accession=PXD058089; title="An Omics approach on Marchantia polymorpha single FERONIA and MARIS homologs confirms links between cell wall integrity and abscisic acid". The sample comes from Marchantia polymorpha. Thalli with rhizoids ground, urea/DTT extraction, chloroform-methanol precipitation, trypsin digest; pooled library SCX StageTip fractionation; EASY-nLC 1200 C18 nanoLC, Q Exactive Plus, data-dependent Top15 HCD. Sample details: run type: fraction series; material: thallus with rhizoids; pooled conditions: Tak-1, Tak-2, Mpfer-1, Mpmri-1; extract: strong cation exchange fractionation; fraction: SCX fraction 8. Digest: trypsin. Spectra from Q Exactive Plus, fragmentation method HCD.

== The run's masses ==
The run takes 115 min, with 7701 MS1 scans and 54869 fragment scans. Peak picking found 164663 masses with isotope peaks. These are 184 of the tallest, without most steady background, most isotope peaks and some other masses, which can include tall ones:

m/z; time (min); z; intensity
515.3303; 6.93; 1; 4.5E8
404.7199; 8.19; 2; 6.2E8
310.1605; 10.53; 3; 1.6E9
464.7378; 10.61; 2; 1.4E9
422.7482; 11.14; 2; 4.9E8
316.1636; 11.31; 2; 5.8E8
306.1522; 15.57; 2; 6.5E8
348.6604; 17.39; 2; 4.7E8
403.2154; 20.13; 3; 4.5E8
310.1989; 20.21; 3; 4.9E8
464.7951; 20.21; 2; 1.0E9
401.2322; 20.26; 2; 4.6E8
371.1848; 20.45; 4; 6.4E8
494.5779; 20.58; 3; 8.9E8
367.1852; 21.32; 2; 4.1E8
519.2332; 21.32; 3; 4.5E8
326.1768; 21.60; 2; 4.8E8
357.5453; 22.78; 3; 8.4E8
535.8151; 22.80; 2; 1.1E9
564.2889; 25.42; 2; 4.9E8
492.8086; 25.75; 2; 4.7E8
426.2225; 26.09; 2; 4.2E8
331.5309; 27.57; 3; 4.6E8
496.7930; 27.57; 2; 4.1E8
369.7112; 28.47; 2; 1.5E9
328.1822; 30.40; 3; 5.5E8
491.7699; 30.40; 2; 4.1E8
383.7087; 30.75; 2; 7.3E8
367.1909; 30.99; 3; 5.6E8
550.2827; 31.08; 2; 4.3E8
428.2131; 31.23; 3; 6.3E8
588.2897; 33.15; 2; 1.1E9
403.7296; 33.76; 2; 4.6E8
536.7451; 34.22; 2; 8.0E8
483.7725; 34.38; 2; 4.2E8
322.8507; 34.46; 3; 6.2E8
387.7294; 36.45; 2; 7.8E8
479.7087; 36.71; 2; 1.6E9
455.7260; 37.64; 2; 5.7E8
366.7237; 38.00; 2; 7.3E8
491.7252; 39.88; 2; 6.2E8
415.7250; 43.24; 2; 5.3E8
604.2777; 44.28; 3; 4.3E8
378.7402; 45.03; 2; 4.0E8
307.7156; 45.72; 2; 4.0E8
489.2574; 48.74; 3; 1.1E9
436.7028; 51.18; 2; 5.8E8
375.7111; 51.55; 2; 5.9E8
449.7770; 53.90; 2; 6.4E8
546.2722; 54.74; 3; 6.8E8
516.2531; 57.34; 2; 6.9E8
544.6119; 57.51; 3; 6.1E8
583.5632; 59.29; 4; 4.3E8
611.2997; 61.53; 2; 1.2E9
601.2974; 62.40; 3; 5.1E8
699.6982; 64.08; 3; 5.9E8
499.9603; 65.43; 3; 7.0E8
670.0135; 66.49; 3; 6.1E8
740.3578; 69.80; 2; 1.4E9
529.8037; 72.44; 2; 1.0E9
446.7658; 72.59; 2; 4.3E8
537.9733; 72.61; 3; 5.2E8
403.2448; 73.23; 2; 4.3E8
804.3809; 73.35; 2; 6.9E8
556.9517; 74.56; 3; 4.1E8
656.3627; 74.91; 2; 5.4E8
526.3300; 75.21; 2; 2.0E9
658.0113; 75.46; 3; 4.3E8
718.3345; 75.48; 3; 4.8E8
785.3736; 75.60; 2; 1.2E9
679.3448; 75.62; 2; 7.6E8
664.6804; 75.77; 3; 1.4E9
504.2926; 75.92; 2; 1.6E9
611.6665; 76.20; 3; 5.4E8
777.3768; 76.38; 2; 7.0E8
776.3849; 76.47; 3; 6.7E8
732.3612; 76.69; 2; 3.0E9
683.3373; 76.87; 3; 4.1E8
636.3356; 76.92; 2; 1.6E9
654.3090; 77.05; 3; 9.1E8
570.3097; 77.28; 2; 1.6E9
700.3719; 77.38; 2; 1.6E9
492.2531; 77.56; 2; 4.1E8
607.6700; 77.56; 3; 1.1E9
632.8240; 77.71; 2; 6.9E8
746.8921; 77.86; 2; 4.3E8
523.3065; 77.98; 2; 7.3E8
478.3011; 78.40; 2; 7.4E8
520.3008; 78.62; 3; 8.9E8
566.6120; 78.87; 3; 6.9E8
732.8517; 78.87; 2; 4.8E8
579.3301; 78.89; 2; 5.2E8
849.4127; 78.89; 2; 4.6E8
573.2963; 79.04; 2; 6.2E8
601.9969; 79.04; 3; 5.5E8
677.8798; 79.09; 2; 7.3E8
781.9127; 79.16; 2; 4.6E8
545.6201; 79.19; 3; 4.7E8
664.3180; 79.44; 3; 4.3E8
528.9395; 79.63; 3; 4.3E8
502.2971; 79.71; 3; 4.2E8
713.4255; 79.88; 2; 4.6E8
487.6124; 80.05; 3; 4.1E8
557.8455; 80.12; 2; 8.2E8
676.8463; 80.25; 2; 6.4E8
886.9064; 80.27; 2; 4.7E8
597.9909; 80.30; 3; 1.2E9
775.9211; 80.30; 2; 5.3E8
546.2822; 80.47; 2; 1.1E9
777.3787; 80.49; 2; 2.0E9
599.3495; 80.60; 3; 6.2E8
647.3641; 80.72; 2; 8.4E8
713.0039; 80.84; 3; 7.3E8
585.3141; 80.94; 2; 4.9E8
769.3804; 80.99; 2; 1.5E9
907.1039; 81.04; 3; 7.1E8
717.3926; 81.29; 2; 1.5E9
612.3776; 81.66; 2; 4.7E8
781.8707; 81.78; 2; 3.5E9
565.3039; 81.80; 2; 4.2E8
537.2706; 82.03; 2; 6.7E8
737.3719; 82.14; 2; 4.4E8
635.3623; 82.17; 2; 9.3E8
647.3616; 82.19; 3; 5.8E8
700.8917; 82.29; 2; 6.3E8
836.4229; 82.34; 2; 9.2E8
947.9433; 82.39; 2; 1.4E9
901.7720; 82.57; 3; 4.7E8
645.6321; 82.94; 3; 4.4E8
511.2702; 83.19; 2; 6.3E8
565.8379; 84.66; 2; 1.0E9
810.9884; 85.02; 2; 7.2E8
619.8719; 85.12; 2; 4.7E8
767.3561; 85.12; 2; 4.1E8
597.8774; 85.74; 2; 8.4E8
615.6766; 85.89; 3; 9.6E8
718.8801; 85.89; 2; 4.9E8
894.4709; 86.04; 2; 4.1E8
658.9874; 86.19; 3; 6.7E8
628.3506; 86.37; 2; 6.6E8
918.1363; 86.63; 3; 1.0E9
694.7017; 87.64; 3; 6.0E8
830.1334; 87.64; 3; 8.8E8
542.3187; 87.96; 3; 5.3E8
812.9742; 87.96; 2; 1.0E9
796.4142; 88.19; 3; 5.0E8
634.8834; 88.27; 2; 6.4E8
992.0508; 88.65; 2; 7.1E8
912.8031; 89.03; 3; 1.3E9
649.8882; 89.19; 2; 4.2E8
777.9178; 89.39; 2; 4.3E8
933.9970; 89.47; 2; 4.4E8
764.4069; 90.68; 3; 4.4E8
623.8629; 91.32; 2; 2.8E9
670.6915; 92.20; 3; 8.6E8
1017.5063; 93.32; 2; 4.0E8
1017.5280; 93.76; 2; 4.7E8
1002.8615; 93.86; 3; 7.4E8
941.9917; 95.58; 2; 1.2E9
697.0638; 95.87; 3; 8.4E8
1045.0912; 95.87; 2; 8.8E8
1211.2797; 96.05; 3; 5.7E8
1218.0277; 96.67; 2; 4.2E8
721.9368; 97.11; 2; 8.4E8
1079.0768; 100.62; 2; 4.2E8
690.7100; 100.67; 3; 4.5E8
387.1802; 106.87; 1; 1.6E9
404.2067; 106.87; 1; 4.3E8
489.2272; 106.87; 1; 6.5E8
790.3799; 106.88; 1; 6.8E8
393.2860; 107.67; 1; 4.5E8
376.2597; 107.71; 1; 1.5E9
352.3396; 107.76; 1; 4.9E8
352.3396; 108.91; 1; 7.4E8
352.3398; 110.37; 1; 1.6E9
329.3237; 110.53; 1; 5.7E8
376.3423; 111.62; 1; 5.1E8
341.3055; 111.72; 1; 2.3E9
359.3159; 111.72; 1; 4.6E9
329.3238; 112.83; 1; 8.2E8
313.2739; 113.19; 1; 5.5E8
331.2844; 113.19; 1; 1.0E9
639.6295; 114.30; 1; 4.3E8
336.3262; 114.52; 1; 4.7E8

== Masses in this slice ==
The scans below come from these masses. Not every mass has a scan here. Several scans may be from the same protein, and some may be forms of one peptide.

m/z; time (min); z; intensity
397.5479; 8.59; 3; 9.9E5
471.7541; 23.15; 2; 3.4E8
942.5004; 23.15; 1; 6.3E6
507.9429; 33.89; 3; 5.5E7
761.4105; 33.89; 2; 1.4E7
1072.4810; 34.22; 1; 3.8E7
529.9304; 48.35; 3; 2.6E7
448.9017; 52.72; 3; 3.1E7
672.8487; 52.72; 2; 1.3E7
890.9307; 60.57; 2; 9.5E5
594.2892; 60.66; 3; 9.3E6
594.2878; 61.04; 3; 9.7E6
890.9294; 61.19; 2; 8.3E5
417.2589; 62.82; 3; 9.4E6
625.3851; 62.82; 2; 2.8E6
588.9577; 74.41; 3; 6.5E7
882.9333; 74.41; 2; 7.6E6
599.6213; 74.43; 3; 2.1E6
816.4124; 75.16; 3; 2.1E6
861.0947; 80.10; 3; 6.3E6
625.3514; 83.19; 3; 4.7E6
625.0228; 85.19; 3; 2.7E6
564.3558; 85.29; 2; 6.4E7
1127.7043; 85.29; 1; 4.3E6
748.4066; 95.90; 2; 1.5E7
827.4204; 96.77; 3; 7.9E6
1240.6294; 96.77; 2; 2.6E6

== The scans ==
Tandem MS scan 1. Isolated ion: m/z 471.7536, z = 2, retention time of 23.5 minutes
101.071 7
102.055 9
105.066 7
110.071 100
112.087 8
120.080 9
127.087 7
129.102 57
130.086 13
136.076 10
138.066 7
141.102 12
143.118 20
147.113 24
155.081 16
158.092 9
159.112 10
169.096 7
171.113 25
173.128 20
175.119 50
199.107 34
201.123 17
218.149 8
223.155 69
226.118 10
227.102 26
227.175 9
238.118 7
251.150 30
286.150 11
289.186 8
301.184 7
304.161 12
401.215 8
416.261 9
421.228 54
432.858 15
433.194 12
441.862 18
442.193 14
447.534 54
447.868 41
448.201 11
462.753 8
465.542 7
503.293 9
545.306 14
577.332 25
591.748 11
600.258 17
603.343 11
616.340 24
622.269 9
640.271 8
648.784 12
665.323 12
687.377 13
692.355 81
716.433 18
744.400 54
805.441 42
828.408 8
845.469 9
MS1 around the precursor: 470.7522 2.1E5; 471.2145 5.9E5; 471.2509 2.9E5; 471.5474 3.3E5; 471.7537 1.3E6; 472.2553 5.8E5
Match: TPGAAEAAVR - confident, 99%
From: Ribonuclease (AXG93_1027s1120, A0A176W327)
Peak annotations: y1 (175.119) | y4 (416.261) | y5 (545.306) | y6 (616.340) | y7 (687.377) | y8 (744.400) | y9++ (421.228) | b2 (199.107) | y1-NH3 (158.092) | b3-H2O (238.118) | a2 (171.113) | p-H2O++ (462.753) | internal-PGA (226.118) | imm. E (102.055) | imm. R-NH3 (112.087)

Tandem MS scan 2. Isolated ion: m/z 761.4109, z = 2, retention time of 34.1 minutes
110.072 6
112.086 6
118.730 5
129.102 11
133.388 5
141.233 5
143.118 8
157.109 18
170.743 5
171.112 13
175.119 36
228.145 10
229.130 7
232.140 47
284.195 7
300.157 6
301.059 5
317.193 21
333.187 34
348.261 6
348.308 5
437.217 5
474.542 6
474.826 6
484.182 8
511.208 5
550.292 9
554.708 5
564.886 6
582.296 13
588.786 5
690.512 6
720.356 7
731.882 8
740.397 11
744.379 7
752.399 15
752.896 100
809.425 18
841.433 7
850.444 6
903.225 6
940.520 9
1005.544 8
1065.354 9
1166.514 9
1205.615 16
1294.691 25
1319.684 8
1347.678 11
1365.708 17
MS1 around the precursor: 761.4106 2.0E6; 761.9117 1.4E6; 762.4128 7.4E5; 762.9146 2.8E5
Match: RAPAGEVQPVAEAAR - confident, 99%
From: Ribonuclease (AXG93_1027s1120, A0A176W327)
Peak annotations: y1 (175.119) | y3 (317.193) | y9 (940.520) | y14 (1365.708) | b2 (228.145) | b6 (582.296) | b8 (809.425) | b10 (1005.544) | b12 (1205.615) | y1-H2O (157.109) | y2-NH3 (229.130) | p-H2O++ (752.399) | p-NH3++ (752.896) | internal-VA-CO (143.118) | internal-VA (171.112) | internal-VAE (300.157) | imm. R-NH3 (112.086)

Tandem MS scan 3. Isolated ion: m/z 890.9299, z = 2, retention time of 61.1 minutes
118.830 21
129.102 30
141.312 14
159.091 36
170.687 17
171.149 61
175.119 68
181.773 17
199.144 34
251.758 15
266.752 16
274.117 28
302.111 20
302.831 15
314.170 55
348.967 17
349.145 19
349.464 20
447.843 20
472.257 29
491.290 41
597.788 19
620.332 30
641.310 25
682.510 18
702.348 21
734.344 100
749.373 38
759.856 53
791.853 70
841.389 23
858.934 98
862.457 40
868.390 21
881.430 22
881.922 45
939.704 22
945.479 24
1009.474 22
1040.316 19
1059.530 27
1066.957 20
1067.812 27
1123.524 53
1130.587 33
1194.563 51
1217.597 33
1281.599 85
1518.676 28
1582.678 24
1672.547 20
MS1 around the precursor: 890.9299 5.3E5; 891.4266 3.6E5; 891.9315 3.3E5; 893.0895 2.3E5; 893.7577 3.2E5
Match: VVDWSANM[+15.9949]LEESTKR - confident, 99%
From: Ribonuclease (AXG93_1027s1120, A0A176W327)
Peak annotations: y1 (175.119) | y4 (491.290) | y5 (620.332) | y6 (749.373) | y7 (862.457) | y9 (1123.524) | y10 (1194.563) | y10++ (597.788) | y11 (1281.599) | y11++ (641.310) | y12++ (734.344) | y13++ (791.853) | y14++ (841.389) | b2 (199.144) | b3 (314.170) | y9-CH4SO (1059.530) | y11-CH4SO (1217.597) | y12-CH4SO++ (702.348) | y13-CH4SO++ (759.856) | a2 (171.149) | p-H2O++ (881.922) | internal-WS (274.117) | internal-DW (302.111) | imm. W (159.091)

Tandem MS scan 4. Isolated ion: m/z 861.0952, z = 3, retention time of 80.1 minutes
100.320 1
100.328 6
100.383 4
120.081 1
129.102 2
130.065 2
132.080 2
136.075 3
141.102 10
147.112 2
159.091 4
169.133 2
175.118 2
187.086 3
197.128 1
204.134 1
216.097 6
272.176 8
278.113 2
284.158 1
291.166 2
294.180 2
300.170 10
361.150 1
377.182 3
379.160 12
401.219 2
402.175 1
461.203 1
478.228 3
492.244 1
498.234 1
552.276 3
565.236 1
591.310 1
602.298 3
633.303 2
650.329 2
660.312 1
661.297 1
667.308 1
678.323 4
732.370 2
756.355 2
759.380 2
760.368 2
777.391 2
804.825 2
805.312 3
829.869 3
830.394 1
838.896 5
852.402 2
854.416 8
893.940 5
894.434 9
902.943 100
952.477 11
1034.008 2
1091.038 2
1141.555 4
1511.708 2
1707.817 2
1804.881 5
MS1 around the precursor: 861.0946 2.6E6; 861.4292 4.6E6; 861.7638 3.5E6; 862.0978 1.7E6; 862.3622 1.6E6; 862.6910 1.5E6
Match: LWTNYVPPVSNSTAIRDDNFSGK - confident, 99%
From: Ribonuclease (AXG93_1027s1120, A0A176W327)
Peak annotations: y1 (147.112) | y2 (204.134) | y3 (291.166) | y5 (552.276) | y6 (667.308) | y14 (1511.708) | y14++ (756.355) | y16 (1707.817) | y16++ (854.416) | y17 (1804.881) | y17++ (902.943) | y18++ (952.477) | y19++ (1034.008) | y20++ (1091.038) | y21++ (1141.555) | b2 (300.170) | b3 (401.219) | b5 (678.323) | b6 (777.391) | y1-H2O (129.102) | y8-NH3++ (461.203) | y17-H2O++ (893.940) | y17-NH3++ (894.434) | b4-NH3 (498.234) | b5-H2O (660.312) | b5-NH3 (661.297) | b6-H2O (759.380) | b6-NH3 (760.368) | a2 (272.176) | a5 (650.329) | internal-VP-CO (169.133) | internal-VP (197.128) | internal-TN (216.097) | internal-NY (278.113) | internal-PVS (284.158) | internal-VPP (294.180) | internal-TNY-H2O (361.150) | internal-NYV (377.182) | internal-TNY (379.160) | internal-WTN (402.175) | internal-TNYV (478.228) | internal-WTNY (565.236) | imm. F (120.081) | imm. Y (136.075) | imm. W (159.091)

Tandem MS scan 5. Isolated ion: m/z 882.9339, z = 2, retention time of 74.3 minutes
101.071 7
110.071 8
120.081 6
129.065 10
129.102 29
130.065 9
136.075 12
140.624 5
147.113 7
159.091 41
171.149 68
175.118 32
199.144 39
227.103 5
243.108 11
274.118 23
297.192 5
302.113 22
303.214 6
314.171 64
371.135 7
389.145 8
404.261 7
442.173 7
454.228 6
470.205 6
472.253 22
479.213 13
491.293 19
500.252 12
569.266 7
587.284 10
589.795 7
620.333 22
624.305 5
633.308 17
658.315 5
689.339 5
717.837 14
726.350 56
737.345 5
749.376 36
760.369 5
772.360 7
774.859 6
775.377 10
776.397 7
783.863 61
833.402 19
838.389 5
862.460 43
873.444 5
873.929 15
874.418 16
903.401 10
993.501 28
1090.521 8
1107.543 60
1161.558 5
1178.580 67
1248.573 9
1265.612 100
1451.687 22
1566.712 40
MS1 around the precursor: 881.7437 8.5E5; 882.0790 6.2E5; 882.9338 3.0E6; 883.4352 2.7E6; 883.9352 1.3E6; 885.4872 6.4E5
Compared with scan 3, this peptide measures about 15.99 Da lighter. Shared peaks include that scan's b2, b3, y1, y4, y5, y6 and y7. Moved by the same mass, divided by the ion's charge: scan 3's y9 to 1107.543, y10 to 1178.580, y10++ to 589.795, y11 to 1265.612, y11++ to 633.308.
Match: VVDWSANMLEESTKR - confident, 99%
From: Ribonuclease (AXG93_1027s1120, A0A176W327)
Peak annotations: y1 (175.118) | y2 (303.214) | y3 (404.261) | y4 (491.293) | y5 (620.333) | y6 (749.376) | y7 (862.460) | y8 (993.501) | y9 (1107.543) | y10 (1178.580) | y10++ (589.795) | y11 (1265.612) | y11++ (633.308) | y12 (1451.687) | y12++ (726.350) | y13 (1566.712) | y13++ (783.863) | y14++ (833.402) | b2 (199.144) | b3 (314.171) | b4 (500.252) | b5 (587.284) | b6 (658.315) | b7 (772.360) | b8 (903.401) | y9-NH3 (1090.521) | y10-NH3 (1161.558) | y11-H2O++ (624.305) | y12-NH3++ (717.837) | y13-H2O++ (774.859) | b5-H2O (569.266) | a2 (171.149) | a4 (472.253) | p-H2O++ (873.929) | p-NH3++ (874.418) | internal-WS (274.118) | internal-DW (302.113) | internal-DWS-H2O (371.135) | internal-DWS (389.145) | imm. W (159.091)

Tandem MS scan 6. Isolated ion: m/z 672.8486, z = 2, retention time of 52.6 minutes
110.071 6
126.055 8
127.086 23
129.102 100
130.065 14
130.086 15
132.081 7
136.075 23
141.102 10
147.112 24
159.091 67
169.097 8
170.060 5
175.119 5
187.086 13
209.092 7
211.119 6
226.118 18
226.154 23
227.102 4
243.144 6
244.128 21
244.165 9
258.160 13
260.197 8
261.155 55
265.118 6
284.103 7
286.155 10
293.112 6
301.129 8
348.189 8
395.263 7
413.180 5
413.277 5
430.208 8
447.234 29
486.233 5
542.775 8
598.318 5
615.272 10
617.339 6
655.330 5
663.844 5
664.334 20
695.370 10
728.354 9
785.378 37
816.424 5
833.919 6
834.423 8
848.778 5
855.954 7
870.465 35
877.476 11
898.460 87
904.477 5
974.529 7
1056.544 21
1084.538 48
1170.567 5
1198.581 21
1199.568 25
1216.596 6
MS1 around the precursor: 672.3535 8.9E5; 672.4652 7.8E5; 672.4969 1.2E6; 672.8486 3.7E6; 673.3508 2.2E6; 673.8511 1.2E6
Match: AREEELGIWNK - confident, 99%
From: Ribonuclease (AXG93_1027s1120, A0A176W327)
Peak annotations: y1 (147.112) | y2 (261.155) | y3 (447.234) | y5 (617.339) | b4 (486.233) | b5 (615.272) | b6 (728.354) | b7 (785.378) | b8 (898.460) | b9 (1084.538) | b9++ (542.775) | b10 (1198.581) | y1-H2O (129.102) | y1-NH3 (130.086) | y2-H2O (243.144) | y2-NH3 (244.128) | y3-NH3 (430.208) | b2-NH3 (211.119) | a8 (870.465) | a9 (1056.544) | p-H2O++ (663.844) | p-NH3++ (664.334) | internal-WN (301.129) | imm. W (159.091)

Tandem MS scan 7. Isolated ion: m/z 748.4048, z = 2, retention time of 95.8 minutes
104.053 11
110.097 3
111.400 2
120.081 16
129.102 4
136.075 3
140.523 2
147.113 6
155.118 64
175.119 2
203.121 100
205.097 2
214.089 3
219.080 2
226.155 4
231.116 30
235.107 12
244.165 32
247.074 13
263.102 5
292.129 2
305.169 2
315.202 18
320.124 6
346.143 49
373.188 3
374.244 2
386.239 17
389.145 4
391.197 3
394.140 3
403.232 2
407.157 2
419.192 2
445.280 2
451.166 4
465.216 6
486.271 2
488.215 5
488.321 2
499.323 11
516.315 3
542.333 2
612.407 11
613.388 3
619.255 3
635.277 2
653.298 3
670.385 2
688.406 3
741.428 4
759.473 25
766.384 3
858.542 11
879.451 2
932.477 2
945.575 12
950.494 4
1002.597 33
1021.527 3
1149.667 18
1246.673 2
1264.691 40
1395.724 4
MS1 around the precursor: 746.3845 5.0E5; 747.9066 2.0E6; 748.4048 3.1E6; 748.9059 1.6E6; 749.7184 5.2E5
Match: VMDFGSVFLLAAPK as its M+1 isotope - confident, 99%
From: Ribonuclease (AXG93_1027s1120, A0A176W327)
Peak annotations: y1 (147.113) | y2 (244.165) | y3 (315.202) | y4 (386.239) | y5 (499.323) | y6 (612.407) | y7 (759.473) | y8 (858.542) | y9 (945.575) | y10 (1002.597) | y11 (1149.667) | y12 (1264.691) | y13 (1395.724) | b2 (231.116) | b3 (346.143) | y1-H2O (129.102) | y2-H2O (226.155) | y12-H2O (1246.673) | b6-H2O (619.255) | a2 (203.121) | internal-FG (205.097) | internal-MD-CO (219.080) | internal-DF-CO (235.107) | internal-MD (247.074) | internal-DF (263.102) | internal-FGS (292.129) | internal-DFG (320.124) | internal-FLL (374.244) | internal-FGSV (391.197) | internal-MDF (394.140) | internal-DFGS (407.157) | internal-FLLA (445.280) | internal-MDFG (451.166) | imm. M (104.053) | imm. F (120.081)

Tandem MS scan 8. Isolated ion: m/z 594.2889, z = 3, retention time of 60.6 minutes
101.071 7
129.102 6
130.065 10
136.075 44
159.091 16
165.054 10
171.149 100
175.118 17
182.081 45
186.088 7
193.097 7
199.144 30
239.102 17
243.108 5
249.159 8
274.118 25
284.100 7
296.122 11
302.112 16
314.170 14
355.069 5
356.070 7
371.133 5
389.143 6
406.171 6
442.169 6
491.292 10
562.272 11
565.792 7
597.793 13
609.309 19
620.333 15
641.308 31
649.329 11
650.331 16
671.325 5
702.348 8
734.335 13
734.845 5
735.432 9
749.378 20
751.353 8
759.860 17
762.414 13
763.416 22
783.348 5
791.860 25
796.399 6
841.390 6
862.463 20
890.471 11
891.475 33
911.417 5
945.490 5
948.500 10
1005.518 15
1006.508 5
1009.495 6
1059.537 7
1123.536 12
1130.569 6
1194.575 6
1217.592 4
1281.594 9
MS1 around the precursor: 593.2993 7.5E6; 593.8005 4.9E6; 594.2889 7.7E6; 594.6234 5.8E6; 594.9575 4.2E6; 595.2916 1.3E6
Same neutral mass as scan 3, at another charge. Recurring here: scan 3's y6, y7, y9, y10, y10++, y11++, y13++ and y14++.
Match: VVDWSANM[+15.9949]LEESTKR - confident, 99%
From: Ribonuclease (AXG93_1027s1120, A0A176W327)
Peak annotations: y1 (175.118) | y4 (491.292) | y5 (620.333) | y6 (749.378) | y7 (862.463) | y8 (1009.495) | y9 (1123.536) | y9++ (562.272) | y10 (1194.575) | y10++ (597.793) | y11++ (641.308) | y13++ (791.860) | y14++ (841.390) | b2 (199.144) | b3 (314.170) | y9-CH4SO (1059.537) | y10-CH4SO++ (565.792) | y11-CH4SO++ (609.309) | y13-CH4SO++ (759.860) | y13-NH3++ (783.348) | a2 (171.149) | internal-AN (186.088) | internal-WS (274.118) | internal-DW (302.112) | internal-DWS-H2O (371.133) | internal-DWS (389.143) | imm. W (159.091)
Likely co-fragmented peptide: RLESYIQGGY/2 at m/z 593.30, with y1 (182.081) | y2 (239.102) | y3 (296.122) | b5 (649.329) | b6 (762.414) | b7 (890.471)

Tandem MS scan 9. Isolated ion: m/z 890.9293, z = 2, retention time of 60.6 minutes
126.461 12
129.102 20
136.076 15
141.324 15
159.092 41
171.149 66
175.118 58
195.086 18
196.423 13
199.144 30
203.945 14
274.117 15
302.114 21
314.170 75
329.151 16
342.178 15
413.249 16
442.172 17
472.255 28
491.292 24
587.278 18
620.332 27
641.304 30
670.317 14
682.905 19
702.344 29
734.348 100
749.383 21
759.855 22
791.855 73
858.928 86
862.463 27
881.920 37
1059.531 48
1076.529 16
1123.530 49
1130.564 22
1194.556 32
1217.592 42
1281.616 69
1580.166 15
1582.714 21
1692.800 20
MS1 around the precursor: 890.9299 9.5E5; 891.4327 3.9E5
The same neutral mass as scan 8, at another charge and at about the same time. Recurring here: scan 8's y4, y5, y6, y7, y9, y10, y11++ and y13++.
Match: VVDWSANM[+15.9949]LEESTKR - confident, 99%
From: Ribonuclease (AXG93_1027s1120, A0A176W327)
Peak annotations: y1 (175.118) | y4 (491.292) | y5 (620.332) | y6 (749.383) | y7 (862.463) | y9 (1123.530) | y10 (1194.556) | y11 (1281.616) | y11++ (641.304) | y12++ (734.348) | y13 (1582.714) | y13++ (791.855) | b2 (199.144) | b3 (314.170) | b5 (587.278) | y12-CH4SO++ (702.344) | y13-CH4SO++ (759.855) | a2 (171.149) | p-CH4SO++ (858.928) | p-H2O++ (881.920) | internal-WS (274.117) | internal-DW (302.114) | imm. W (159.092)

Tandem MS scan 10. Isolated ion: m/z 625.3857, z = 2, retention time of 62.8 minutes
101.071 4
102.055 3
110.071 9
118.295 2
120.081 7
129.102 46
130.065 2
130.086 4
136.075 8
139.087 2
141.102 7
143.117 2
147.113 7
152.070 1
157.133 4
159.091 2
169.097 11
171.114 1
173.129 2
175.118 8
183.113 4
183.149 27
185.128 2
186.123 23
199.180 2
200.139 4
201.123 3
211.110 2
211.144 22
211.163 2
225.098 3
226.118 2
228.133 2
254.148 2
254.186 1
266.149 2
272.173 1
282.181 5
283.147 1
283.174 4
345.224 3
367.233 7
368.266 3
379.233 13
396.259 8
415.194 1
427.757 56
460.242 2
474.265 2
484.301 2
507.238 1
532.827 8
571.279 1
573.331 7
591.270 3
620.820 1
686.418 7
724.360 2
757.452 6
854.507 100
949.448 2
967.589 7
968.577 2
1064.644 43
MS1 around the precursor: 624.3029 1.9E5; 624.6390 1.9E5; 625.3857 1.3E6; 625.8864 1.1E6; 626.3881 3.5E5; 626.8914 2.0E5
Match: GKPLPAIVEAVR - confident, 99%
From: Ribonuclease (AXG93_1027s1120, A0A176W327)
Peak annotations: y1 (175.118) | y3 (345.224) | y4 (474.265) | y5 (573.331) | y6 (686.418) | y7 (757.452) | y7++ (379.233) | y8 (854.507) | y8++ (427.757) | y9 (967.589) | y9++ (484.301) | y10 (1064.644) | y10++ (532.827) | b2 (186.123) | b3 (283.174) | b4 (396.259) | b2-NH3 (169.097) | b3-NH3 (266.149) | a4 (368.266) | internal-AV-CO (143.117) | internal-AI-CO (157.133) | internal-AV (171.114) | internal-PL-CO (183.149) | internal-AI (185.128) | internal-PL (211.144) | internal-LPA (282.181) | imm. E (102.055)

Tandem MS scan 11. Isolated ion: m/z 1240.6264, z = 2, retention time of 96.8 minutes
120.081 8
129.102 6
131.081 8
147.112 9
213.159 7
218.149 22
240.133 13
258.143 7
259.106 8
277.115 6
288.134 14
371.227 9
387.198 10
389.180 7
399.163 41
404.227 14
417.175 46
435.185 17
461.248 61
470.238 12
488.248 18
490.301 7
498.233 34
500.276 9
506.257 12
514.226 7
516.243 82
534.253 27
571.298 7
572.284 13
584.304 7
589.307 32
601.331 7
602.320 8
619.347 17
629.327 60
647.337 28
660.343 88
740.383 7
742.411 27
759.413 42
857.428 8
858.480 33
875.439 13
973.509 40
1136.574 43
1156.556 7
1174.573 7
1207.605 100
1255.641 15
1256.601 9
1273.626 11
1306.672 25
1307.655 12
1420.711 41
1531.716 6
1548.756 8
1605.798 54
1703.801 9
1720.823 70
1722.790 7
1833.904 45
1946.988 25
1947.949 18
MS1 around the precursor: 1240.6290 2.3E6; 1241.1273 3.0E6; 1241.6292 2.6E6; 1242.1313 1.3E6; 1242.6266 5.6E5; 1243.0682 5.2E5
Match: EFGTVLLDGQNVAYDVVAQGWAK - confident, 99%
From: Ribonuclease (AXG93_1027s1120, A0A176W327)
Peak annotations: y1 (147.112) | y2 (218.149) | y3 (404.227) | y4 (461.248) | y5 (589.307) | y6 (660.343) | y7 (759.413) | y8 (858.480) | y9 (973.509) | y10 (1136.574) | y11 (1207.605) | y12 (1306.672) | y13 (1420.711) | y15 (1605.798) | y16 (1720.823) | y17 (1833.904) | y18 (1946.988) | b2 (277.115) | b4 (435.185) | b5 (534.253) | b6 (647.337) | b8 (875.439) | b11 (1174.573) | b12 (1273.626) | y1-H2O (129.102) | y3-NH3 (387.198) | y5-NH3 (572.284) | b2-H2O (259.106) | b4-H2O (417.175) | b5-H2O (516.243) | b6-H2O (629.327) | b7-H2O (742.411) | b8-H2O (857.428) | b11-H2O (1156.556) | b12-NH3 (1256.601) | a5 (506.257) | internal-VL (213.159) | internal-GTV-H2O (240.133) | internal-GTV (258.143) | internal-GTVL (371.227) | imm. F (120.081)

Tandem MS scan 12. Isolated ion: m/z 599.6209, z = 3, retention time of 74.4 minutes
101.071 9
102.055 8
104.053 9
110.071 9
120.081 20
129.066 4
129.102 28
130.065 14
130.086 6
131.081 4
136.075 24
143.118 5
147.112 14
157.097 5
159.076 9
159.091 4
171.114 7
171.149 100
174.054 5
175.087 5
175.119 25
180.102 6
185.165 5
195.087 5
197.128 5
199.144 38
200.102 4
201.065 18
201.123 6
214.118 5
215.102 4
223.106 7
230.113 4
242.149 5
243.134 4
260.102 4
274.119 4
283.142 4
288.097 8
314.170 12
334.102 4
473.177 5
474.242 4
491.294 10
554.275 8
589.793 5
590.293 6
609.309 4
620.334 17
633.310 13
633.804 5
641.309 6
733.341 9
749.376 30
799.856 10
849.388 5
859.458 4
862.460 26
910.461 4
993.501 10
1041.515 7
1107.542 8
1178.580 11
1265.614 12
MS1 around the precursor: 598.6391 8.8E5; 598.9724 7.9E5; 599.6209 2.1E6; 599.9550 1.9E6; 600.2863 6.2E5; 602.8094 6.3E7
Compared with scan 5, the neutral mass is about 31.99 Da heavier. The peaks in common include that scan's y6, y7, y8, y9, y10, y10++, y11 and y11++. Moved by the same mass, divided by the ion's charge: that scan's y13++ to 799.856, y14++ to 849.388.
Match: VVDW[+31.9898]SANMLEESTKR - fairly confident, 90%
From: Ribonuclease (AXG93_1027s1120, A0A176W327)
Peak annotations: y1 (175.119) | y4 (491.294) | y5 (620.334) | y6 (749.376) | y7 (862.460) | y8 (993.501) | y9 (1107.542) | y9++ (554.275) | y10 (1178.580) | y10++ (589.793) | y11 (1265.614) | y11++ (633.310) | y13++ (799.856) | y14++ (849.388) | b2 (199.144) | b3 (314.170) | y12-H2O++ (733.341) | a2 (171.149) | internal-SA-CO (131.081) | internal-SA (159.076) | internal-VD (215.102) | internal-LE (243.134) | internal-DW[+31.9898] (334.102) | imm. E (102.055) | imm. M (104.053) | imm. W (159.091) | y10++ 13C (590.293)

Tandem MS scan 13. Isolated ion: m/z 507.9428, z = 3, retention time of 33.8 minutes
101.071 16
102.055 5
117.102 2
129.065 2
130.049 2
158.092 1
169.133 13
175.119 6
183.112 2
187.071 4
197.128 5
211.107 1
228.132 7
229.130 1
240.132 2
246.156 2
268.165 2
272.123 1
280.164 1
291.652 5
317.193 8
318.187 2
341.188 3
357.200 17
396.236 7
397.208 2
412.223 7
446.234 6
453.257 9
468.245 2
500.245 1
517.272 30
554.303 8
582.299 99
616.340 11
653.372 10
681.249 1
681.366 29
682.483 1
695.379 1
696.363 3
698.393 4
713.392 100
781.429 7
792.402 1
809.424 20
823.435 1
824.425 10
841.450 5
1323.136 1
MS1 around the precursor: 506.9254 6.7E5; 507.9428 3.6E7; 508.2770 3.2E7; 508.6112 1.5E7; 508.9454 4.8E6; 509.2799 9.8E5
The same neutral mass as scan 2, in a different charge state and at about the same time. Shared peaks include scan 2's b6, b8, y1 and y3.
Match: RAPAGEVQPVAEAAR - confident, 99%
From: Ribonuclease (AXG93_1027s1120, A0A176W327)
Peak annotations: y1 (175.119) | y2 (246.156) | y3 (317.193) | y4 (446.234) | y5 (517.272) | y6 (616.340) | y7 (713.392) | y7++ (357.200) | y8 (841.450) | b4 (396.236) | b5 (453.257) | b6 (582.299) | b6++ (291.652) | b7 (681.366) | b7++ (341.188) | b8 (809.424) | y1-NH3 (158.092) | y2-NH3 (229.130) | y5-NH3 (500.245) | y7-H2O (695.379) | y7-NH3 (696.363) | y8-H2O (823.435) | y8-NH3 (824.425) | y8-H2O++ (412.223) | b8-NH3 (792.402) | a6 (554.303) | a7 (653.372) | a8 (781.429) | internal-AG (129.065) | internal-PV-CO (169.133) | internal-GE (187.071) | internal-PV (197.128) | internal-VQ (228.132) | internal-APA (240.132) | internal-PVA (268.165) | internal-AEA (272.123) | internal-PVAE (397.208) | internal-PVAEA (468.245) | imm. Q (101.071) | imm. E (102.055)

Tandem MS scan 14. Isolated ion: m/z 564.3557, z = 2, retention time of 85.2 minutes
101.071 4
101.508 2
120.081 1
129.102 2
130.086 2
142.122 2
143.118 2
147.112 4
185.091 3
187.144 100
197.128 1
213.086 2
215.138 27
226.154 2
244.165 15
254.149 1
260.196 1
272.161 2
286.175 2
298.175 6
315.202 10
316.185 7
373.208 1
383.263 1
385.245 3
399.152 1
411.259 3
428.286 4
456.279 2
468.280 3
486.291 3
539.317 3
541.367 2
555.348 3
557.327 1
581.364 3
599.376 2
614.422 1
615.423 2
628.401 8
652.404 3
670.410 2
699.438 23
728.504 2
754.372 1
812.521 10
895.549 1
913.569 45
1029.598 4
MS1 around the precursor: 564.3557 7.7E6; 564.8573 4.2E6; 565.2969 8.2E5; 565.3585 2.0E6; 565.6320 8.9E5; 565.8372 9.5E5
Match: TITLASLIAPK - confident, 99%
From: Ribonuclease (AXG93_1027s1120, A0A176W327)
Peak annotations: y1 (147.112) | y2 (244.165) | y3 (315.202) | y4 (428.286) | y5 (541.367) | y6 (628.401) | y7 (699.438) | y8 (812.521) | y9 (913.569) | b2 (215.138) | b3 (316.185) | y1-H2O (129.102) | y1-NH3 (130.086) | y2-H2O (226.154) | b2-H2O (197.128) | b3-H2O (298.175) | b4-H2O (411.259) | a2 (187.144) | p-H2O++ (555.348) | internal-LAS-H2O (254.149) | internal-LAS (272.161) | internal-TLA (286.175) | internal-TLAS (373.208) | internal-LASL (385.245)

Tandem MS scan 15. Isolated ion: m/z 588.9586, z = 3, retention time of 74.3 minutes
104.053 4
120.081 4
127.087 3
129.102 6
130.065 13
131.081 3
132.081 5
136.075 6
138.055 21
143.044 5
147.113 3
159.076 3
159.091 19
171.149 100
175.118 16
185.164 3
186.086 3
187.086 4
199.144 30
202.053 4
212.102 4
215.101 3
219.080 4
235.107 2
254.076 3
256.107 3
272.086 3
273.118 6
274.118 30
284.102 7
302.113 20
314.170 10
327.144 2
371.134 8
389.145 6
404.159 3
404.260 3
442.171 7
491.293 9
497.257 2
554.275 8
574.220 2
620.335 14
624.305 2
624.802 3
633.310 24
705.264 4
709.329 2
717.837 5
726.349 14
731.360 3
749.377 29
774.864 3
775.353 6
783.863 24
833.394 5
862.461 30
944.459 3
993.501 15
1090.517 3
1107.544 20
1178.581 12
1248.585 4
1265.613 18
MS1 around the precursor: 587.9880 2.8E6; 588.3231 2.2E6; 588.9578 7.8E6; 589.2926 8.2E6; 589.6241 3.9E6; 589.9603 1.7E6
Same neutral mass as scan 5, at another charge and at about the same time. Recurring here: scan 5's y8, y9, y10, y11, y11++, y12++, y13++ and y14++.
Match: VVDWSANMLEESTKR - confident, 99%
From: Ribonuclease (AXG93_1027s1120, A0A176W327)
Peak annotations: y1 (175.118) | y3 (404.260) | y4 (491.293) | y5 (620.335) | y6 (749.377) | y7 (862.461) | y8 (993.501) | y8++ (497.257) | y9 (1107.544) | y9++ (554.275) | y10 (1178.581) | y11 (1265.613) | y11++ (633.310) | y12++ (726.349) | y13++ (783.863) | y14++ (833.394) | b2 (199.144) | b3 (314.170) | y6-H2O (731.360) | y9-NH3 (1090.517) | y11-NH3 (1248.585) | y11-H2O++ (624.305) | y11-NH3++ (624.802) | y12-NH3++ (717.837) | y13-H2O++ (774.864) | y13-NH3++ (775.353) | a2 (171.149) | internal-SA-CO (131.081) | internal-SA (159.076) | internal-AN (186.086) | internal-VD (215.101) | internal-WS-H2O (256.107) | internal-SAN (273.118) | internal-WS (274.118) | internal-DW (302.113) | internal-DWS-H2O (371.134) | internal-DWS (389.145) | internal-SANM (404.159) | imm. M (104.053) | imm. W (159.091)

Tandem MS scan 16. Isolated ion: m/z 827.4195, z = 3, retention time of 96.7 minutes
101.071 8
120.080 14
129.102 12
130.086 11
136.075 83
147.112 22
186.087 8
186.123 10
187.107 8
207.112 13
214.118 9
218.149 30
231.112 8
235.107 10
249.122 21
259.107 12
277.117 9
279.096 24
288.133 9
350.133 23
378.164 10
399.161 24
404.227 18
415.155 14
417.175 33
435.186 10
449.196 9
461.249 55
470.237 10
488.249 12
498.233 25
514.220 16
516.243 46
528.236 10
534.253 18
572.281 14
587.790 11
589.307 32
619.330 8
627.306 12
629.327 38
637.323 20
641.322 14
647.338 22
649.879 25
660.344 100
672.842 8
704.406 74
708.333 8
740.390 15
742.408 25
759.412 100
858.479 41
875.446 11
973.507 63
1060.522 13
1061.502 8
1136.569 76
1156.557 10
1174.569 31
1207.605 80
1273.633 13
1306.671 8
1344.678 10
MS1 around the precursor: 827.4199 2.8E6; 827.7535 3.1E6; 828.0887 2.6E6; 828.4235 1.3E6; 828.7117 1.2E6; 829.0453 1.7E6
Same neutral mass as scan 11, in a different charge state and at about the same time. Recurring here: that scan's y5, y6, y7, y8, y9, y10, y11 and y12.
Match: EFGTVLLDGQNVAYDVVAQGWAK - confident, 99%
From: Ribonuclease (AXG93_1027s1120, A0A176W327)
Peak annotations: y1 (147.112) | y2 (218.149) | y3 (404.227) | y4 (461.249) | y5 (589.307) | y6 (660.344) | y7 (759.412) | y8 (858.479) | y9 (973.507) | y10 (1136.569) | y11 (1207.605) | y12 (1306.671) | b2 (277.117) | b4 (435.186) | b5 (534.253) | b6 (647.338) | b8 (875.446) | b10 (1060.522) | b11 (1174.569) | b12 (1273.633) | b13 (1344.678) | y1-H2O (129.102) | y1-NH3 (130.086) | y5-NH3 (572.281) | b2-H2O (259.107) | b4-H2O (417.175) | b5-H2O (516.243) | b6-H2O (629.327) | b7-H2O (742.408) | b11-H2O (1156.557) | a2 (249.122) | internal-GQ (186.087) | internal-NV-CO (186.123) | internal-AY-CO (207.112) | internal-NV (214.118) | internal-AY (235.107) | internal-YD (279.096) | internal-AYD (350.133) | internal-YDV (378.164) | internal-DGQN (415.155) | imm. Q (101.071) | imm. F (120.080) | imm. Y (136.075)

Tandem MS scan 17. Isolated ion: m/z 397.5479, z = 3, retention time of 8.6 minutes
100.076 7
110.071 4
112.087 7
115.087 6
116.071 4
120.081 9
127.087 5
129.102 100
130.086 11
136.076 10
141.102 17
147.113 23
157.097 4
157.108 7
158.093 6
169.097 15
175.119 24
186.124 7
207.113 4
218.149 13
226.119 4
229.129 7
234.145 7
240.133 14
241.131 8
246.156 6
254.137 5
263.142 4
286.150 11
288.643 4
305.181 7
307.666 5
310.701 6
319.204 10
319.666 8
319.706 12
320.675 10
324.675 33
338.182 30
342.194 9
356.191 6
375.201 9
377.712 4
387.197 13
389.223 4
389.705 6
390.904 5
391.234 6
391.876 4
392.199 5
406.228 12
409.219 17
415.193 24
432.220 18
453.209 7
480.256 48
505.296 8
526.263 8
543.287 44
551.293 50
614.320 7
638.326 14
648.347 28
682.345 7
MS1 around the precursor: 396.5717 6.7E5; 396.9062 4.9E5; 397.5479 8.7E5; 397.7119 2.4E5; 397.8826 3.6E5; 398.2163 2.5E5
Match: REEKPAAYAR - confident, 99%
From: Ribonuclease (AXG93_1027s1120, A0A176W327)
Peak annotations: y1 (175.119) | y2 (246.156) | y3 (409.219) | y4 (480.256) | y5 (551.293) | y6 (648.347) | y6++ (324.675) | b2 (286.150) | b3 (415.193) | b4 (543.287) | b5++ (320.675) | b6++ (356.191) | y1-H2O (157.108) | y1-NH3 (158.093) | y2-NH3 (229.129) | b4-NH3 (526.263) | b4-H2O++ (263.142) | a3 (387.197) | p-NH3+++ (391.876) | internal-PA-CO (141.102) | internal-PA (169.097) | internal-PAA (240.133) | imm. R-NH3 (112.087) | imm. Y (136.076)

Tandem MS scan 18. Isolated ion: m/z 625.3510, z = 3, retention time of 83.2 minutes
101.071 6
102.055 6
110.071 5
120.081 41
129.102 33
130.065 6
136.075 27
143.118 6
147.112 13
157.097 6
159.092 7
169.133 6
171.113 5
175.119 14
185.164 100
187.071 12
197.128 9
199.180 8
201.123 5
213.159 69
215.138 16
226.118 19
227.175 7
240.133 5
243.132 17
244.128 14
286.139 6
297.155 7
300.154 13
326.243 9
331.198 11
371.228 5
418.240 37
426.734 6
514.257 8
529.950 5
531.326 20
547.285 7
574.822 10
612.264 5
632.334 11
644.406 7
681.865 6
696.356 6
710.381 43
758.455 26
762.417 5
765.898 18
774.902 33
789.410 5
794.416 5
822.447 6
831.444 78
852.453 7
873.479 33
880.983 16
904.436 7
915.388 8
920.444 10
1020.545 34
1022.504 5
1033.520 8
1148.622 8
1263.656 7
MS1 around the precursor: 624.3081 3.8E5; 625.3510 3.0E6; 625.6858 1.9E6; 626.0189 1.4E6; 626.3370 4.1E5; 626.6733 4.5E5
Match: IVLEGVDKFN[+0.9840]NLIGSVR - fairly confident, 95%
From: Ribonuclease (AXG93_1027s1120, A0A176W327)
Peak annotations: y1 (175.119) | y4 (418.240) | y5 (531.326) | y6 (644.406) | y7 (758.455) | y8 (873.479) | y9 (1020.545) | y10++ (574.822) | y11 (1263.656) | y11++ (632.334) | y12++ (681.865) | y13++ (710.381) | y14++ (774.902) | y15++ (831.444) | y16++ (880.983) | b2 (213.159) | b3 (326.243) | y14-H2O++ (765.898) | y15-H2O++ (822.447) | a2 (185.164) | internal-GV-CO (129.102) | internal-IG-CO (143.118) | internal-GV (157.097) | internal-IG (171.113) | internal-EG (187.071) | internal-LI-CO (199.180) | internal-LE-CO (215.138) | internal-LI (227.175) | internal-LE (243.132) | internal-DK (244.128) | internal-EGV (286.139) | internal-LEG (300.154) | internal-LIGS (371.228) | imm. E (102.055) | imm. F (120.081)

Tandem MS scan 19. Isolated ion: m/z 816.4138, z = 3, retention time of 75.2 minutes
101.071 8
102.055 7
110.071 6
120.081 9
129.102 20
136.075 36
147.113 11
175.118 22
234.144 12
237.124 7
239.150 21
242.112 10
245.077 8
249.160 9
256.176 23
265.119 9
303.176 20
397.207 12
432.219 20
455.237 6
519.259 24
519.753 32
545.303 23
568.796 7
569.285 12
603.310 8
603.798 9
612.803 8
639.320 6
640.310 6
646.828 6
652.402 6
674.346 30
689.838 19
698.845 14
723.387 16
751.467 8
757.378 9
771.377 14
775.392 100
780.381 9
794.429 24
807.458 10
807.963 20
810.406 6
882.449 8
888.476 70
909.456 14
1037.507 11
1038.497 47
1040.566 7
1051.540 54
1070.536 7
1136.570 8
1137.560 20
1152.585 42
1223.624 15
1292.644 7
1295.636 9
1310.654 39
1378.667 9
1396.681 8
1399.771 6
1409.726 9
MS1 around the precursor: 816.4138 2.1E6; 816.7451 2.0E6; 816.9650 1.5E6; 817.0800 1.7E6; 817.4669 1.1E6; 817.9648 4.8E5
Match: VRPQGGQAN[+0.9840]EVSATYITELEQR - fairly confident, 90%
From: Ribonuclease (AXG93_1027s1120, A0A176W327)
Peak annotations: y1 (175.118) | y2 (303.176) | y3 (432.219) | y4 (545.303) | y5 (674.346) | y6 (775.392) | y7 (888.476) | y8 (1051.540) | y9 (1152.585) | y10 (1223.624) | y11 (1310.654) | y12 (1409.726) | b2 (256.176) | b7 (723.387) | b8 (794.429) | b9 (909.456) | b10 (1038.497) | b10++ (519.753) | b11 (1137.560) | b11++ (569.285) | b12++ (612.803) | b13 (1295.636) | b14 (1396.681) | b14++ (698.845) | b15++ (780.381) | y6-H2O (757.378) | y10-H2O++ (603.310) | y11-H2O (1292.644) | y11-H2O++ (646.828) | b2-NH3 (239.150) | b2-NH3++ (120.081) | b12-H2O++ (603.798) | b13-H2O++ (639.320) | b14-H2O (1378.667) | b14-H2O++ (689.838) | b15-H2O++ (771.377) | p-H2O+++ (810.406) | internal-TY-CO (237.124) | internal-N[+0.9840]E (245.077) | internal-TY (265.119) | imm. Q (101.071) | imm. E (102.055) | imm. Y (136.075)

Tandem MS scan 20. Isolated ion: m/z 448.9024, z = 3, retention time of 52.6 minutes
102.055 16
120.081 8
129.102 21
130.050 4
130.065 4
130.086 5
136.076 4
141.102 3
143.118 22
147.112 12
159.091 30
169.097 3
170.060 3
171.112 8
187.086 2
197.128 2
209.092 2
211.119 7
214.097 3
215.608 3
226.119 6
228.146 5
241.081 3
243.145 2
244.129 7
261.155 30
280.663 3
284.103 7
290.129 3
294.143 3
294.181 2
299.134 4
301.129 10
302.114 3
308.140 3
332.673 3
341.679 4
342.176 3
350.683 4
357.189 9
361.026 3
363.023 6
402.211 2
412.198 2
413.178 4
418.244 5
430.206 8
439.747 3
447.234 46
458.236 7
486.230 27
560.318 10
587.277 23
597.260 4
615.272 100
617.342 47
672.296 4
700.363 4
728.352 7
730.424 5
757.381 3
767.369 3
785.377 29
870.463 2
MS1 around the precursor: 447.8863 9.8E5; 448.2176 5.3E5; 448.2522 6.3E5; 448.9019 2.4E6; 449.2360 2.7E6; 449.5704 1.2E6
Same neutral mass as scan 6, at another charge and at about the same time. Recurring here: that scan's b4, b5, b6, b7, y1, y2, y3 and y5.
Match: AREEELGIWNK - confident, 99%
From: Ribonuclease (AXG93_1027s1120, A0A176W327)
Peak annotations: y1 (147.112) | y2 (261.155) | y3 (447.234) | y4 (560.318) | y4++ (280.663) | y5 (617.342) | y6 (730.424) | b2 (228.146) | b3 (357.189) | b4 (486.230) | b5 (615.272) | b5++ (308.140) | b6 (728.352) | b7 (785.377) | y1-H2O (129.102) | y1-NH3 (130.086) | y2-H2O (243.145) | y2-NH3 (244.129) | y3-NH3 (430.206) | y3-NH3++ (215.608) | b2-NH3 (211.119) | b5-H2O (597.260) | b5-H2O++ (299.134) | b7-H2O (767.369) | a4 (458.236) | a5 (587.277) | a6 (700.363) | a7 (757.381) | internal-LG-CO (143.118) | internal-LG (171.112) | internal-WN (301.129) | imm. E (102.055) | imm. W (159.091)

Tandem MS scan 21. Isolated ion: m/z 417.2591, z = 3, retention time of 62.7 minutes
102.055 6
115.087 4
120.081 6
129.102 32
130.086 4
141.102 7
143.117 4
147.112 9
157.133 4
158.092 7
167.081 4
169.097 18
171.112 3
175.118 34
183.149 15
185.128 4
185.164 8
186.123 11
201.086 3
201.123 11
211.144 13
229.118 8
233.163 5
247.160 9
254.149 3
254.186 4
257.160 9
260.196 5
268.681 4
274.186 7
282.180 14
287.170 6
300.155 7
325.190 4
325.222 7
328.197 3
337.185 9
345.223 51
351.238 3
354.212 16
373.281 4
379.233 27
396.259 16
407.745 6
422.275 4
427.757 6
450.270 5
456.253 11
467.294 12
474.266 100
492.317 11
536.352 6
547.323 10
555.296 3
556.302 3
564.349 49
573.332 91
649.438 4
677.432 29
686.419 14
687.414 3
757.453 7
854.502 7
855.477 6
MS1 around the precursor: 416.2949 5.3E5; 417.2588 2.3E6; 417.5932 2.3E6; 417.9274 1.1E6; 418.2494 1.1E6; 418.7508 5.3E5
The same neutral mass as scan 10, at another charge and at about the same time. Shared peaks include that scan's y3, y4, y5, y6, y7, y7++, y8 and y8++.
Match: GKPLPAIVEAVR - confident, 98%
From: Ribonuclease (AXG93_1027s1120, A0A176W327)
Peak annotations: y1 (175.118) | y2 (274.186) | y3 (345.223) | y4 (474.266) | y5 (573.332) | y5++ (287.170) | y6 (686.419) | y7 (757.453) | y7++ (379.233) | y8 (854.502) | y8++ (427.757) | b2 (186.123) | b4 (396.259) | b5++ (247.160) | b6 (564.349) | b7 (677.432) | y1-NH3 (158.092) | y2-NH3 (257.160) | y3-NH3 (328.197) | y4-H2O (456.253) | y5-NH3 (556.302) | b2-NH3 (169.097) | b6-NH3 (547.323) | a6 (536.352) | a7 (649.438) | internal-AV-CO (143.117) | internal-AI-CO (157.133) | internal-AV (171.112) | internal-PL-CO (183.149) | internal-AI (185.128) | internal-EA (201.086) | internal-VE-CO (201.123) | internal-PL (211.144) | internal-VE (229.118) | internal-LPA (282.180) | internal-VEA (300.155) | internal-PLPAI (492.317) | imm. E (102.055)

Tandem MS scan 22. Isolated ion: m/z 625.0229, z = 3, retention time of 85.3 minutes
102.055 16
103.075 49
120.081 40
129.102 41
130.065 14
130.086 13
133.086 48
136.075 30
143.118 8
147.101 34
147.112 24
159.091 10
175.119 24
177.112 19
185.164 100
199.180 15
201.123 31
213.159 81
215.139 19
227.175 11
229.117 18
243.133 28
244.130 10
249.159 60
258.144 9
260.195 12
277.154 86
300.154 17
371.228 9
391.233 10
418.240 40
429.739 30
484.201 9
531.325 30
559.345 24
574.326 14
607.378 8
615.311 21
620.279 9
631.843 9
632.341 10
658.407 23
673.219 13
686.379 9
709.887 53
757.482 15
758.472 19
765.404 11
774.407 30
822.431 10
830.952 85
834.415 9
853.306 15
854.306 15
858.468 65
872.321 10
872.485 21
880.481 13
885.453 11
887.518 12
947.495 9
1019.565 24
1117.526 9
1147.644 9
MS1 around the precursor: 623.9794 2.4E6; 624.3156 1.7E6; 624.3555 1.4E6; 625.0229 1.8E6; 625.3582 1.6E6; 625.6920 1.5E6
Against scan 18, this peptide measures about 0.98 Da lighter. The peaks in common include that scan's b2, y1, y4 and y5. Moved by the same mass, divided by the ion's charge: that scan's y8 to 872.485, y9 to 1019.565, y10++ to 574.326, y11++ to 631.843, y13++ to 709.887.
Match: IVLEGVDKFNNLIGSVR - confident, 99%
From: Ribonuclease (AXG93_1027s1120, A0A176W327)
Peak annotations: y1 (175.119) | y4 (418.240) | y5 (531.325) | y8 (872.485) | y9 (1019.565) | y10 (1147.644) | y10++ (574.326) | y11++ (631.843) | y13++ (709.887) | y14++ (774.407) | y15++ (830.952) | y16++ (880.481) | b2 (213.159) | y14-H2O++ (765.404) | y15-NH3++ (822.431) | a2 (185.164) | internal-GSV (244.130) | internal-IGS (258.144) | internal-LEG (300.154) | internal-LIGS (371.228) | imm. E (102.055) | imm. F (120.081) | y11++ 13C (632.341)

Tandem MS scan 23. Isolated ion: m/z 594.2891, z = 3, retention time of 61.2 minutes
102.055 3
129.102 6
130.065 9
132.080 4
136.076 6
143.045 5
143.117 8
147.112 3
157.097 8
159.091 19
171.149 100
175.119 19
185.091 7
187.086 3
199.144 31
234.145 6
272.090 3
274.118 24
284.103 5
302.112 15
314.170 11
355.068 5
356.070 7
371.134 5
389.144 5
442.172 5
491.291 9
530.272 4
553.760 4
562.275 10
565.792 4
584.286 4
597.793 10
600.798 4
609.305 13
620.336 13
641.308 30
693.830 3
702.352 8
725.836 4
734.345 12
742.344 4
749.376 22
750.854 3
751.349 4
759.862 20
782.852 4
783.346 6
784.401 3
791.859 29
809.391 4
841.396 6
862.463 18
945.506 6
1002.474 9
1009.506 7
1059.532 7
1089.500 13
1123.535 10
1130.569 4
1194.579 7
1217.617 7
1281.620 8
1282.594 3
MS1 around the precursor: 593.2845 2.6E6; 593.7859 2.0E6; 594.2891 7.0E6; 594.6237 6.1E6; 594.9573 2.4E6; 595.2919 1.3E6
Same neutral mass as scan 3, at another charge and at about the same time. Recurring here: scan 3's y9, y10, y10++, y11, y11++, y12++, y13++ and y14++.
Match: VVDWSANM[+15.9949]LEESTKR - confident, 99%
From: Ribonuclease (AXG93_1027s1120, A0A176W327)
Peak annotations: y1 (175.119) | y4 (491.291) | y5 (620.336) | y6 (749.376) | y7 (862.463) | y8 (1009.506) | y9 (1123.535) | y9++ (562.275) | y10 (1194.579) | y10++ (597.793) | y11 (1281.620) | y11++ (641.308) | y12++ (734.345) | y13++ (791.859) | y14++ (841.396) | b2 (199.144) | b3 (314.170) | y9-CH4SO++ (530.272) | y9-NH3++ (553.760) | y10-CH4SO++ (565.792) | y11-CH4SO (1217.617) | y11-CH4SO++ (609.305) | y12-CH4SO++ (702.352) | y12-NH3++ (725.836) | y13-CH4SO++ (759.862) | y13-H2O++ (782.852) | y13-NH3++ (783.346) | y14-CH4SO++ (809.391) | a2 (171.149) | internal-WS (274.118) | internal-DW (302.112) | internal-DWS-H2O (371.134) | internal-DWS (389.144) | imm. E (102.055) | imm. W (159.091)

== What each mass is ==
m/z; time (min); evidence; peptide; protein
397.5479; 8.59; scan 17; REEKPAAYAR; Ribonuclease (A0A176W327)
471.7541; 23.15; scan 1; TPGAAEAAVR; Ribonuclease (A0A176W327)
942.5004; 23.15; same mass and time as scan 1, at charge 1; TPGAAEAAVR; Ribonuclease (A0A176W327)
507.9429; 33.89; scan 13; RAPAGEVQPVAEAAR; Ribonuclease (A0A176W327)
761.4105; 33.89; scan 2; RAPAGEVQPVAEAAR; Ribonuclease (A0A176W327)
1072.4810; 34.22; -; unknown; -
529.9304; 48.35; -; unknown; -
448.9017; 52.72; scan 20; AREEELGIWNK; Ribonuclease (A0A176W327)
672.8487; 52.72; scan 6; AREEELGIWNK; Ribonuclease (A0A176W327)
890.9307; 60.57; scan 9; VVDWSANM[+15.9949]LEESTKR; Ribonuclease (A0A176W327)
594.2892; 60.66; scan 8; VVDWSANM[+15.9949]LEESTKR; Ribonuclease (A0A176W327)
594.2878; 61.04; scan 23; VVDWSANM[+15.9949]LEESTKR; Ribonuclease (A0A176W327)
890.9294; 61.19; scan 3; VVDWSANM[+15.9949]LEESTKR; Ribonuclease (A0A176W327)
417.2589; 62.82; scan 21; GKPLPAIVEAVR; Ribonuclease (A0A176W327)
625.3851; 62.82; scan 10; GKPLPAIVEAVR; Ribonuclease (A0A176W327)
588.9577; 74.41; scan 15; VVDWSANMLEESTKR; Ribonuclease (A0A176W327)
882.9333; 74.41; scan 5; VVDWSANMLEESTKR; Ribonuclease (A0A176W327)
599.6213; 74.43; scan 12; VVDW[+31.9898]SANMLEESTKR; Ribonuclease (A0A176W327)
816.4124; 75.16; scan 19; VRPQGGQAN[+0.9840]EVSATYITELEQR; Ribonuclease (A0A176W327)
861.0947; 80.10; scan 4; LWTNYVPPVSNSTAIRDDNFSGK; Ribonuclease (A0A176W327)
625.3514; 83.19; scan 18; IVLEGVDKFN[+0.9840]NLIGSVR; Ribonuclease (A0A176W327)
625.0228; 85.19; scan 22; IVLEGVDKFNNLIGSVR; Ribonuclease (A0A176W327)
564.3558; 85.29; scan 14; TITLASLIAPK; Ribonuclease (A0A176W327)
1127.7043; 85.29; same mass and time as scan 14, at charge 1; TITLASLIAPK; Ribonuclease (A0A176W327)
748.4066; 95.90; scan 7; VMDFGSVFLLAAPK as its M+1 isotope; Ribonuclease (A0A176W327)
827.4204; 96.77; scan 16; EFGTVLLDGQNVAYDVVAQGWAK; Ribonuclease (A0A176W327)
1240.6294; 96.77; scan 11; EFGTVLLDGQNVAYDVVAQGWAK; Ribonuclease (A0A176W327)

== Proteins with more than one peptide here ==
- Scans 1, 2, 3, 4, 5, 6, 7, 8, 9, 10, 11, 12, 13, 14, 15, 16, 17, 18, 19, 20, 21, 22 and 23: 12 peptides of Ribonuclease (AXG93_1027s1120, A0A176W327). These scans cover residues 34-44, 86-130, 134-154, 178-189, 220-234, 297-313, 335-349, 365-387, 430-439 and 483-496 of its 994 residues.